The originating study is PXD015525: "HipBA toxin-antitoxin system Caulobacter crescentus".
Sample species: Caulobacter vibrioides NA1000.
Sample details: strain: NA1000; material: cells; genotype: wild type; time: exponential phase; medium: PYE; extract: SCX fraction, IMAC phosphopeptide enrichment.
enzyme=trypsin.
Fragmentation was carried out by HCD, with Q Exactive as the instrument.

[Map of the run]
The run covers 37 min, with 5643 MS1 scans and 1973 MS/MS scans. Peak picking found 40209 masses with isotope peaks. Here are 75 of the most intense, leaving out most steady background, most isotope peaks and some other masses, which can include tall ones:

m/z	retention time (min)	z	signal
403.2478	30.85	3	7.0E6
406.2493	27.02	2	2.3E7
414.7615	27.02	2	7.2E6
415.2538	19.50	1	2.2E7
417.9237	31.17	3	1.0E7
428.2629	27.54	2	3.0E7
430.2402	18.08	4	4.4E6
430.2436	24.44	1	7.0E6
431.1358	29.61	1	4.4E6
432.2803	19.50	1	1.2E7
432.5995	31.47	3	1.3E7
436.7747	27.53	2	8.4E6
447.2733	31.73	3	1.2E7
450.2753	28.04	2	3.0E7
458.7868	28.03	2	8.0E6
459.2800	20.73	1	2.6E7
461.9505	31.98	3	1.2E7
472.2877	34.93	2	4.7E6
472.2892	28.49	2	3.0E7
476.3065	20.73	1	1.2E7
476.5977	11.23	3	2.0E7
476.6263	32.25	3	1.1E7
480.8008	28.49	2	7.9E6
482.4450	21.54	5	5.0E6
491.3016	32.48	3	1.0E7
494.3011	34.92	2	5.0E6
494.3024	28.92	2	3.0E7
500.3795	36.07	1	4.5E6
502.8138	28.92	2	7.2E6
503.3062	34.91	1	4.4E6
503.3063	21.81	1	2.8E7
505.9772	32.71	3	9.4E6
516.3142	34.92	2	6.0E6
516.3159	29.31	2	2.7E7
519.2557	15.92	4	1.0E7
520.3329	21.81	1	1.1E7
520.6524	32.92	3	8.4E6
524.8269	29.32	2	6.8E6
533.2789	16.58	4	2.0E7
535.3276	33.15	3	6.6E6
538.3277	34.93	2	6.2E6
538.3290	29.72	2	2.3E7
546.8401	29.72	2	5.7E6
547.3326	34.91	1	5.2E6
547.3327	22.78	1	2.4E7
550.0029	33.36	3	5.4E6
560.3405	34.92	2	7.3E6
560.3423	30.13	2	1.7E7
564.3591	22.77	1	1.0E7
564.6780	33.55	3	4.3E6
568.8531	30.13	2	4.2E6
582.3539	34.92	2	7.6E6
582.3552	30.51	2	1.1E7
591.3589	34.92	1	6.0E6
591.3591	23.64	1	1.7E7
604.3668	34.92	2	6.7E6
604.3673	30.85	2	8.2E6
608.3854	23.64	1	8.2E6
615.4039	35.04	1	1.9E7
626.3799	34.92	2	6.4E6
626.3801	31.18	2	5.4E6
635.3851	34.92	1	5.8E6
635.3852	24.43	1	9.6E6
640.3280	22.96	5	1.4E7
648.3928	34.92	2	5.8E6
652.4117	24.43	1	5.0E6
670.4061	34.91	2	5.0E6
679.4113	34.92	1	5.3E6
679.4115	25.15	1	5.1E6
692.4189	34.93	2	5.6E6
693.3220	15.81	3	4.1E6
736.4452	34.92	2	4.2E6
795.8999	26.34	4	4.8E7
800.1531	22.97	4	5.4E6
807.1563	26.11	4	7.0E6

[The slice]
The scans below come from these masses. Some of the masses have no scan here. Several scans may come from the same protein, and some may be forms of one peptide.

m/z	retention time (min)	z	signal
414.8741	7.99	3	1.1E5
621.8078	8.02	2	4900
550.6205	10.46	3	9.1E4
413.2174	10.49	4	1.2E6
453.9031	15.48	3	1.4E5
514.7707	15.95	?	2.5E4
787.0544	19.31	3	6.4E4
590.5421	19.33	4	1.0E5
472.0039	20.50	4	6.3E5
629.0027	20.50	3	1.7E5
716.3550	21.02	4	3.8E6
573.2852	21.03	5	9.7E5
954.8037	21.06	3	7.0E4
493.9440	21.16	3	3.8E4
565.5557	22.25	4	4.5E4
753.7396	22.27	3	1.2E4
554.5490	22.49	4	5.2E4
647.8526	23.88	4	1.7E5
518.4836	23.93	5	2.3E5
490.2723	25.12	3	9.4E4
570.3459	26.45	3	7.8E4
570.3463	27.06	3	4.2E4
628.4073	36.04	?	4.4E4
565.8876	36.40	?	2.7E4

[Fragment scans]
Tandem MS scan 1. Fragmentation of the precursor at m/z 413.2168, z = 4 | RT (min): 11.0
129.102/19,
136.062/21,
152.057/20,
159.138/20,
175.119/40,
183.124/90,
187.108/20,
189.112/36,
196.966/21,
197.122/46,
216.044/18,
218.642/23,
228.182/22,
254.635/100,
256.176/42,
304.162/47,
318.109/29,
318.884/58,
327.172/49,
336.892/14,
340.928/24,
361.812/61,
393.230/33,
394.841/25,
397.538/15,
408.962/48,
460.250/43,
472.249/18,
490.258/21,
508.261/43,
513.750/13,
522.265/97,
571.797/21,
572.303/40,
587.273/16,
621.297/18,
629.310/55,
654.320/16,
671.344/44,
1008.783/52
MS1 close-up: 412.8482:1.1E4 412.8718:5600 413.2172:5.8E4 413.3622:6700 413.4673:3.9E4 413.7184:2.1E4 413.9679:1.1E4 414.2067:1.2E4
Ions assigned:
- y(1) +R, 175.119
- y(2) +E, 304.162
- y(4) +GV, 460.250
- y(6) +PN, 671.344
- y(9)++ +TRD, 522.265
- y(10)++ +V, 571.797
- y(11)++ +D, 629.310
- b(2) +RV, 256.176
- b(3) +H, 393.230
- b(3)++, 197.122
- b(4) +D, 508.261
- b(4)++, 254.635
- b(8)++, 490.258
- b(8)+++, 327.172
- b(10)+++ +PN, 397.538
- y(6)-NH3, 654.320
- y(9)-NH3++, 513.750
- a(2), 228.182
- precursor-NH3++++, 408.962
- internal DVTR, 472.249
Top candidate: RVHDVTRDPNGVER - 0.99
From: Acetolactate synthase small subunit (CCNA_02186, A0A0H3CBE5)

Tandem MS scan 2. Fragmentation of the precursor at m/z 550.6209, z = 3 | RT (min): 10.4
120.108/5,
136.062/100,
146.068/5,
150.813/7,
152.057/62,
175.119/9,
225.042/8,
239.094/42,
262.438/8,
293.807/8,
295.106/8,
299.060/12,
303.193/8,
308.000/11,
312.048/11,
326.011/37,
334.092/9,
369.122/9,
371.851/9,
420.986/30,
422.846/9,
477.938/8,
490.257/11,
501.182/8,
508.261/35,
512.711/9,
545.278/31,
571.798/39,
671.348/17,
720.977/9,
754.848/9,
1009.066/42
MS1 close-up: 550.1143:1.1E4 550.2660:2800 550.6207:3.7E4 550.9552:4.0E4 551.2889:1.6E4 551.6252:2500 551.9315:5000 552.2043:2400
Same neutral mass as scan 1, in a different charge state. The peaks in common include that scan's b(4), b(8)++, y(1), y(6) and y(10)++.
Ions assigned:
- y(1) +R, 175.119
- y(6), 671.348
- y(10)++, 571.798
- b(4), 508.261
- b(8)++, 490.257
Top candidate: RVHDVTRDPNGVER - 0.60 or something else - 0.40
From: Acetolactate synthase small subunit (CCNA_02186, A0A0H3CBE5), if the peptide is right

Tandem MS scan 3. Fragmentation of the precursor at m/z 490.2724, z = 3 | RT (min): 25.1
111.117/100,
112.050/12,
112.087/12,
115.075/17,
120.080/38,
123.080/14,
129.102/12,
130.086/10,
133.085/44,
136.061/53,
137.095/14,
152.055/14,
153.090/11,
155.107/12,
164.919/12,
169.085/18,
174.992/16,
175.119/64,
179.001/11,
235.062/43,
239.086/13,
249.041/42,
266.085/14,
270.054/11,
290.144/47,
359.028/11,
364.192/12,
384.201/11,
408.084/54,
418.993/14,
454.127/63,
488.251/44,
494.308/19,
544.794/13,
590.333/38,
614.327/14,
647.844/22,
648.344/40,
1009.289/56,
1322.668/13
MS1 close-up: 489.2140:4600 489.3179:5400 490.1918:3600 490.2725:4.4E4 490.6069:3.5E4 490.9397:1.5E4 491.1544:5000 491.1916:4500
Ions assigned:
- y(1) +R, 175.119
- y(2) +D, 290.144
- y(8)++, 488.251
- y(9)++ +I, 544.794
- b(4), 494.308
- b(10)++, 590.333
- b(11)++ +D, 647.844
- y(10)-NH3++, 614.327
- b(3)-NH3, 364.192
- imm R-NH3, 112.087
- imm F, 120.080
Top candidate: (pyro)-QIRIPFRVGEDR - 0.65 or something else - 0.35
From: Secreted protein (CCNA_00391, A0A0H3C573), if the peptide is right

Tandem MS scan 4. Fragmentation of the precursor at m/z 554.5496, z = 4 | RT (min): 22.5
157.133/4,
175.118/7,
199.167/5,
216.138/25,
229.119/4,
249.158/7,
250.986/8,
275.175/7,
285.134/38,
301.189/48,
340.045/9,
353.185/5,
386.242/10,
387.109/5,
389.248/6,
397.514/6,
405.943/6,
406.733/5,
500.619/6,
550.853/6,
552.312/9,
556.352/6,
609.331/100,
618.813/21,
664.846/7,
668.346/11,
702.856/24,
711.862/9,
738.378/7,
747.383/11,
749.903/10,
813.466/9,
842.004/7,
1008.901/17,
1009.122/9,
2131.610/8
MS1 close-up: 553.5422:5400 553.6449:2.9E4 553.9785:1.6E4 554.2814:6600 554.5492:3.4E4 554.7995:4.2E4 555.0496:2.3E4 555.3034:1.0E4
Ions assigned:
- y(1) +R, 175.118
- y(3) +TI, 389.248
- y(4) +Y, 552.312
- y(5) +G, 609.331
- b(2) +FH, 285.134
- b(13)++, 618.813
- b(14)++ +V, 668.346
- b(15)++ +S, 711.862
- b(16)++ +A, 747.383
- b(15)-H2O++, 702.856
- b(16)-H2O++, 738.378
Top candidate: FHAGASLRPQGGGVSALGYTIR - 0.90
From: Gluconate kinase (CCNA_00968, A0A0H3C6T3)

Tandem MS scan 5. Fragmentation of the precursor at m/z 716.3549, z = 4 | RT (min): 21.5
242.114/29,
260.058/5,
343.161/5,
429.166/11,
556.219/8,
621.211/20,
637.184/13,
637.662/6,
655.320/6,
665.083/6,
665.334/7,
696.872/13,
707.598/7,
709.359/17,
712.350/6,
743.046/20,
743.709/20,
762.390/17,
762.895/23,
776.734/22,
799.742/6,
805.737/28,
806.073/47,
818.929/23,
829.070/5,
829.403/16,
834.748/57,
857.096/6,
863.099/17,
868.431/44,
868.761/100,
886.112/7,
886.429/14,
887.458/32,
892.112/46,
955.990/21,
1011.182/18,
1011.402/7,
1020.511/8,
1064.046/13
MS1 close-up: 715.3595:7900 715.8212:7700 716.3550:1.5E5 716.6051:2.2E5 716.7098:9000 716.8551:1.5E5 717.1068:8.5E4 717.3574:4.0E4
Ions assigned:
- y(12)++, 696.872
- y(13)++ +M, 762.390
- y(14)++ +I, 818.929
- y(15)++ +H, 887.458
- y(16)++ +H, 955.990
- y(16)+++, 637.662
- y(18)+++ +SQ, 709.359
- y(19)+++ +T, 743.046
- y(20)+++ +T, 776.734
- y(21)+++ +S, 805.737
- y(22)+++ +S, 834.748
- y(23)+++ +T, 868.431
- y(24)+++ +A, 892.112
- b(3)-H2O, 242.114
- b(4)-H2O, 343.161
- y(13)++ isotope, 762.895
- y(21)+++ isotope, 806.073
- y(23)+++ isotope, 868.761
Top candidate: STATSSTTSQHHIMGVYNRAPLAFER - 0.90
From: Acetylornithine aminotransferase 2 (argD2, Q9A652)

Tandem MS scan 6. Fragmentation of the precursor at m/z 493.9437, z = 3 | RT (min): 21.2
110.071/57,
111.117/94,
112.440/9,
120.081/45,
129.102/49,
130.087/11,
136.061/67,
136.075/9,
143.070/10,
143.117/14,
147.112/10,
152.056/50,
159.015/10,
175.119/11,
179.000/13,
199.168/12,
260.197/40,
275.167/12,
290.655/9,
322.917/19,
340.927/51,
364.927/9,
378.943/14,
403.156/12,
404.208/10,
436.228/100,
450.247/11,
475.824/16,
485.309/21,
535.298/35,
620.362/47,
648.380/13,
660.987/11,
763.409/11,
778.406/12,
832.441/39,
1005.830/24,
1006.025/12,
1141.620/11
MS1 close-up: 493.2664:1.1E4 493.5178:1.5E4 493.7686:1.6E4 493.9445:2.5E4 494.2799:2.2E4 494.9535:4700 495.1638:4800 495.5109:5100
Ions assigned:
- y(1) +R, 175.119
- y(4) +GFG, 436.228
- y(5) +V, 535.298
- y(6) +L, 648.380
- y(7) +D, 763.409
- b(5)++, 275.167
- b(6) +A, 620.362
- b(8) +PD, 832.441
- imm H, 110.071
- imm F, 120.081
Top candidate: GHRVVAPDLVGFGR - 0.98
From: Haloalkane dehalogenase (dhmA, B8H3S9)

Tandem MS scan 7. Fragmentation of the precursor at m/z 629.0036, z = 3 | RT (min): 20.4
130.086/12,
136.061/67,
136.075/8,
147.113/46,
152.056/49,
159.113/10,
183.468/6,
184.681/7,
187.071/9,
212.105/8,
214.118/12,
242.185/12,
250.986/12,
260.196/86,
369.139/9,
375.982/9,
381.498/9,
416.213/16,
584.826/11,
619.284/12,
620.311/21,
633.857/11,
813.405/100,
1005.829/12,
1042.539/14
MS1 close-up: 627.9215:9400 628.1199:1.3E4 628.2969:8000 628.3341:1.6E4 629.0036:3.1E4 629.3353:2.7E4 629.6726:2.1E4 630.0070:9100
Ions assigned:
- y(1) +K, 147.113
- y(2) +L, 260.196
- y(11)++, 633.857
- b(4), 369.139
- b(6) +LH, 619.284
- b(11)++, 620.311
- b(15)++, 813.405
- y(1)-NH3, 130.086
- y(2)-H2O, 242.185
- a(3), 212.105
- internal GE, 187.071
Top candidate: (pyro)-QAGELHVHRVELASDLK - 0.90
From: Alanine--tRNA ligase (alaS, Q9A5C1)

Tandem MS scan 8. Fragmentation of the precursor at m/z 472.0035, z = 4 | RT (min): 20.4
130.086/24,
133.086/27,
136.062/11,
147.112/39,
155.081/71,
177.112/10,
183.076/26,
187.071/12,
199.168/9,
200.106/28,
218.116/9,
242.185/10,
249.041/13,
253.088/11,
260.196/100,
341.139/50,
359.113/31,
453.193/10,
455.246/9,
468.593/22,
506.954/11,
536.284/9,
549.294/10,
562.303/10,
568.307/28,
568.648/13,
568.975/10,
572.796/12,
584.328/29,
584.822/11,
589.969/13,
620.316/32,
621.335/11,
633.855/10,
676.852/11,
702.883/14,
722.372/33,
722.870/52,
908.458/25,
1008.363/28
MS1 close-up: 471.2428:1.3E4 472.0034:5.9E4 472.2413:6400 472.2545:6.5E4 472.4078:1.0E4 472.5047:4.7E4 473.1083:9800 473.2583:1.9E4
The same neutral mass as scan 7, in a different charge state and at about the same time. The peaks in common include scan 7's b(11)++, y(1), y(2) and y(11)++.
Ions assigned:
- y(1) +K, 147.112
- y(2) +L, 260.196
- y(10)++, 584.328
- y(11)++ +V, 633.855
- y(12)+++ +H, 468.593
- y(15)+++ +GEL, 568.307
- b(2) +(pyro)-QA, 183.076
- b(11)++, 620.316
- b(12)++ +L, 676.852
- y(1)-NH3, 130.086
- y(2)-H2O, 242.185
- a(2), 155.081
- internal GE, 187.071
Top candidate: (pyro)-QAGELHVHRVELASDLK - 0.99
From: Alanine--tRNA ligase (alaS, Q9A5C1)

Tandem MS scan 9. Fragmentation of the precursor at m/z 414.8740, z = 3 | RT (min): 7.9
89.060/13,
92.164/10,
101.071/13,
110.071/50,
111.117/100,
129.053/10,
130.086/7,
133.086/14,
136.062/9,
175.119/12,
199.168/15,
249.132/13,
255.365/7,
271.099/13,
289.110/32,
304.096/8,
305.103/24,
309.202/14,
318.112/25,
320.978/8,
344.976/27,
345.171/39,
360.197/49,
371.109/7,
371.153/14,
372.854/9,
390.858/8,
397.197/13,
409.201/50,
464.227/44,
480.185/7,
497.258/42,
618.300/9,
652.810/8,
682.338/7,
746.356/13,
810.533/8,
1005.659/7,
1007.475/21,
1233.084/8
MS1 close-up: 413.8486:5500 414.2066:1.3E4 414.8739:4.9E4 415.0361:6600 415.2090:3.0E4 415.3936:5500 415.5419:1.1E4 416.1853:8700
Ions assigned:
- y(1) +R, 175.119
- y(3) +GQ, 360.197
- y(4) +H, 497.258
- y(4)++, 249.132
- y(6) +GQ, 682.338
- b(4), 464.227
- b(6) +PG, 618.300
- b(7) +Q, 746.356
- precursor-NH3+++, 409.201
- imm Q, 101.071
- imm H, 110.071
Top candidate: RSYGPGQHGQR - 0.99
From: Small ribosomal subunit protein uS4 (rpsD, B8H053)

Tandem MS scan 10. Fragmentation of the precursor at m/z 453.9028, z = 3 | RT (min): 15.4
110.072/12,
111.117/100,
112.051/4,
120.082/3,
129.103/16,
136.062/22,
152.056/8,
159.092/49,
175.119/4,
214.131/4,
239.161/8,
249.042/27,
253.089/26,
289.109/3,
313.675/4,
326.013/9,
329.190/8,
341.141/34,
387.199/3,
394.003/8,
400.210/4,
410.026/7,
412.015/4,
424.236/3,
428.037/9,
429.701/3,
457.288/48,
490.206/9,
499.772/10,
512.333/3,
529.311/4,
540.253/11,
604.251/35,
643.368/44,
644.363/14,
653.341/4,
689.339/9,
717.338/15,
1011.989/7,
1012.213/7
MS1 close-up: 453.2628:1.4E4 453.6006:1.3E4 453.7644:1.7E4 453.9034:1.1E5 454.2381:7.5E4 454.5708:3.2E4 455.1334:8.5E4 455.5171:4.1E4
Ions assigned:
- y(4), 457.288
- y(5) +W, 643.368
- b(4), 490.206
- b(5) +N, 604.251
- b(6) +L, 717.338
- y(1)-H2O, 129.103
- y(5)-NH3++, 313.675
- b(5)-CH4SO, 540.253
- b(6)-CH4SO, 653.341
- a(6), 689.339
- internal WGR, 400.210
- imm W, 159.092
Top candidate: RM(ox)GENLWGRPK - 0.90
From: Small ribosomal subunit protein uS4 (rpsD, B8H053)

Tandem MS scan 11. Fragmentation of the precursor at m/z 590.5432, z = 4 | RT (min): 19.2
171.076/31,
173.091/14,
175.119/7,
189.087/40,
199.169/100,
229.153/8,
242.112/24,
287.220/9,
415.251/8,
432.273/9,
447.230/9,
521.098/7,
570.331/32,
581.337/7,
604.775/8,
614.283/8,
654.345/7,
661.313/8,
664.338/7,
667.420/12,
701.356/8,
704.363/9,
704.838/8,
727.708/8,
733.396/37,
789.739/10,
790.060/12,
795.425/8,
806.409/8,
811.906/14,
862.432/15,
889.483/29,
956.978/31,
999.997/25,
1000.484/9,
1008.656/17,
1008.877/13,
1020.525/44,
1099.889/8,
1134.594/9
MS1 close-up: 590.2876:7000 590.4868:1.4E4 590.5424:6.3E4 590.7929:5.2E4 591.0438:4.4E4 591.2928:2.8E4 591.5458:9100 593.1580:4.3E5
Ions assigned:
- y(2) +PL, 229.153
- y(5) +NRA, 570.331
- y(6) +Y, 733.396
- y(8) +GV, 889.483
- y(9) +M, 1020.525
- y(12)++ +HHI, 704.363
- y(14)++ +SQ, 811.906
- y(15)++ +T, 862.432
- y(18)++ +SST, 999.997
- b(2) +ST, 189.087
- b(2)-H2O, 171.076
- b(3)-H2O, 242.112
- b(13)-H2O++, 661.313
- internal TA, 173.091
Top candidate: STATSSTTSQHHIMGVYNRAPL - 0.90
From: Acetylornithine aminotransferase 2 (argD2, Q9A652)

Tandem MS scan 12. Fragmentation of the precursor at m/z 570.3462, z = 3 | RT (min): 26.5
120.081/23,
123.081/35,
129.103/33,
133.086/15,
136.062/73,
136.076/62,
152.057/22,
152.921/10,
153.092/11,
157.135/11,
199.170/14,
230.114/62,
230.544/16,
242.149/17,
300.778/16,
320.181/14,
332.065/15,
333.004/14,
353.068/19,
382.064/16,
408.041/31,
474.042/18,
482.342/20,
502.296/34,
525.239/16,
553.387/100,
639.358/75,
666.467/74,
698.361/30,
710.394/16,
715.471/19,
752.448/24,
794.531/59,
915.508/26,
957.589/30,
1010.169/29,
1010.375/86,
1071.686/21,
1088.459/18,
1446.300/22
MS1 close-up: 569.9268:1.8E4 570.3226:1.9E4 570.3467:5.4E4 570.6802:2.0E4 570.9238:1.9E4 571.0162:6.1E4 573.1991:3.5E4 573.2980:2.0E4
Ions assigned:
- y(5), 502.296
- y(6) +H, 639.358
- y(6)++, 320.181
- y(7) +I, 752.448
- y(8) +Y, 915.508
- b(4), 482.342
- b(5) +A, 553.387
- b(6) +L, 666.467
- b(7) +Q, 794.531
- b(8) +Y, 957.589
- y(1)-H2O, 129.103
- internal LQ, 242.149
- imm Y, 136.076
Top candidate: RVLIALQYIHGIGQK - 0.98
From: Small ribosomal subunit protein uS13 (rpsM, B8H4F6)

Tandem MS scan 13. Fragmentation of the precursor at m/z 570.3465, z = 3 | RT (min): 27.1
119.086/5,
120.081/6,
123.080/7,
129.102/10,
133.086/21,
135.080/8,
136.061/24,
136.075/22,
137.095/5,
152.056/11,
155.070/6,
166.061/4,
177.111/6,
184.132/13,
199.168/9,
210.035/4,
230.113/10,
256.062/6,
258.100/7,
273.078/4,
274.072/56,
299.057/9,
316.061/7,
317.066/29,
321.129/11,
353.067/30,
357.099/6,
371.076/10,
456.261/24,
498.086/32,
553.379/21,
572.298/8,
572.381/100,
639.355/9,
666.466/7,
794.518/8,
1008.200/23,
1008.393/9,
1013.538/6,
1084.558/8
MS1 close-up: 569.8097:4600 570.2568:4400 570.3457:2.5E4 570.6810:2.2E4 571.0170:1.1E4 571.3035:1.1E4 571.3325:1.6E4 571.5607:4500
The same precursor as scan 12. Shared peaks include scan 12's b(5), b(6), b(7) and y(6).
Ions assigned:
- y(6), 639.355
- b(5), 553.379
- b(6) +L, 666.466
- b(7) +Q, 794.518
- y(1)-H2O, 129.102
- b(2)-NH3++, 120.081
- imm Y, 136.075
Top candidate: RVLIALQYIHGIGQK - 0.65 or something else - 0.35
From: Small ribosomal subunit protein uS13 (rpsM, B8H4F6), if the peptide is right

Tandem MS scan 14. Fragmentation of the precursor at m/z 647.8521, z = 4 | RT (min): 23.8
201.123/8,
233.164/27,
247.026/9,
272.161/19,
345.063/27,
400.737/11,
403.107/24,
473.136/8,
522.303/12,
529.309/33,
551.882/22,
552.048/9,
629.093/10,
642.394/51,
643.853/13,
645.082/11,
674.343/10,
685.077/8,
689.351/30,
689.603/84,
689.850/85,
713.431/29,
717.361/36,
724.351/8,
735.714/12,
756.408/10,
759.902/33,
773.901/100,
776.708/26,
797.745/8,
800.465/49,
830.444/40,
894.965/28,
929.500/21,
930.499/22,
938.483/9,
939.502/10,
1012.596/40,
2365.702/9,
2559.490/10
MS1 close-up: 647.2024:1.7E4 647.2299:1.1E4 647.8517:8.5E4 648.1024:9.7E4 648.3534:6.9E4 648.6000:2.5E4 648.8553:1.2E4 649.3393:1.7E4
Ions assigned:
- y(4), 529.309
- y(5) +L, 642.394
- y(6) +A, 713.431
- y(7) +S, 800.465
- y(7)++, 400.737
- y(8) +E, 929.500
- b(2) +SL, 201.123
- b(3) +A, 272.161
- b(5) +LH, 522.303
- b(15)++, 717.361
- b(16)++ +L, 773.901
- b(17)++ +L, 830.444
- b(18)++ +E, 894.965
- b(19)++ +S, 938.483
- y(8) isotope, 930.499
Top candidate: SLALHGGPSGVRDEGLLESALERPK - 0.90
From: Death on curing toxin protein doc (doc, A0A0H3CDD2)

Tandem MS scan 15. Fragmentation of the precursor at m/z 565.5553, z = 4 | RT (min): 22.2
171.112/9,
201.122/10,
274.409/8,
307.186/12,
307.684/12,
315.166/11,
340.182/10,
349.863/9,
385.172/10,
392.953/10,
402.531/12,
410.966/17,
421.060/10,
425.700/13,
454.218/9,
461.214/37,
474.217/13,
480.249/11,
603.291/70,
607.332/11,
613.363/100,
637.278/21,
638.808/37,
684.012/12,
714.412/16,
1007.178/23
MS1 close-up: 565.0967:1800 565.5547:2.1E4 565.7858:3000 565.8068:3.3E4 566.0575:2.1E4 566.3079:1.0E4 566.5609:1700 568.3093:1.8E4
Ions assigned:
- y(6), 613.363
- y(6)++, 307.186
- y(7) +T, 714.412
- b(4), 474.217
- b(5) +Y, 637.278
- b(7)++ +VN, 425.700
- b(8)++ +A, 461.214
- b(11)++ +LNG, 603.291
- b(11)+++, 402.531
- b(12)++ +A, 638.808
- y(3)-NH3, 315.166
- b(3)-H2O, 385.172
- internal AV, 171.112
- internal VT, 201.122
Top candidate: HHQAYVNALNGAVAVTPALQGK - 0.90
From: Superoxide dismutase (CCNA_01855, A0A0H3C8Y7)

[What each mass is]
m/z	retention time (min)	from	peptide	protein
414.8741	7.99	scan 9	RSYGPGQHGQR	rpsD
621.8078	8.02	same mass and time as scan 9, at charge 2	RSYGPGQHGQR	rpsD
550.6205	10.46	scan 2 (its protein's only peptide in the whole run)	RVHDVTRDPNGVER (uncertain)	Acetolactate synthase small subunit (A0A0H3CBE5), if the peptide is right (rests on one peptide)
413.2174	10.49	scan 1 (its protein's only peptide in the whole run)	RVHDVTRDPNGVER	Acetolactate synthase small subunit (A0A0H3CBE5) (rests on one peptide)
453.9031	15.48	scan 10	RM(ox)GENLWGRPK	rpsD
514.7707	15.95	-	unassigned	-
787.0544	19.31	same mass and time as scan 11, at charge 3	STATSSTTSQHHIMGVYNRAPL	argD2
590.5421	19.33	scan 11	STATSSTTSQHHIMGVYNRAPL	argD2
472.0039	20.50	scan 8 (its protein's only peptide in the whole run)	(pyro)-QAGELHVHRVELASDLK	alaS (rests on one peptide)
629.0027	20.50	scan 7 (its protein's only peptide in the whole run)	(pyro)-QAGELHVHRVELASDLK	alaS (rests on one peptide)
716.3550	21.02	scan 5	STATSSTTSQHHIMGVYNRAPLAFER	argD2
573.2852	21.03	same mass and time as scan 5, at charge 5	STATSSTTSQHHIMGVYNRAPLAFER	argD2
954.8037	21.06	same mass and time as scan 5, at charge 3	STATSSTTSQHHIMGVYNRAPLAFER	argD2
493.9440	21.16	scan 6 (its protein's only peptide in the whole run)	GHRVVAPDLVGFGR	dhmA (rests on one peptide)
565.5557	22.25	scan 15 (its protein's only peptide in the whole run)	HHQAYVNALNGAVAVTPALQGK	Superoxide dismutase (A0A0H3C8Y7) (rests on one peptide)
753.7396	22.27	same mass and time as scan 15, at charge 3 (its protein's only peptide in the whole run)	HHQAYVNALNGAVAVTPALQGK	Superoxide dismutase (A0A0H3C8Y7) (rests on one peptide)
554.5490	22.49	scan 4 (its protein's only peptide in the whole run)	FHAGASLRPQGGGVSALGYTIR	Gluconate kinase (A0A0H3C6T3) (rests on one peptide)
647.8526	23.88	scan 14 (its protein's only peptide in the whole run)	SLALHGGPSGVRDEGLLESALERPK	doc (rests on one peptide)
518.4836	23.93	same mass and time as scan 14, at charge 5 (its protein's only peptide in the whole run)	SLALHGGPSGVRDEGLLESALERPK	doc (rests on one peptide)
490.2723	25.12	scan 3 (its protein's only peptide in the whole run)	(pyro)-QIRIPFRVGEDR (uncertain)	Secreted protein (A0A0H3C573), if the peptide is right (rests on one peptide)
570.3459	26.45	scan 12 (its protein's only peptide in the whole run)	RVLIALQYIHGIGQK	rpsM (rests on one peptide)
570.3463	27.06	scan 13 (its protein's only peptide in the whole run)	RVLIALQYIHGIGQK (uncertain)	rpsM, if the peptide is right (rests on one peptide)
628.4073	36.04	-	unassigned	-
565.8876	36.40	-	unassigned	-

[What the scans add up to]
- Scans 5 and 11: 2 peptides of Acetylornithine aminotransferase 2 (argD2, Q9A652). These scans cover residues 2-27 of its 405 residues.
- Scans 9 and 10: 2 peptides of Small ribosomal subunit protein uS4 (rpsD, B8H053). These scans cover residues 14-24 and 30-40 of its 205 residues.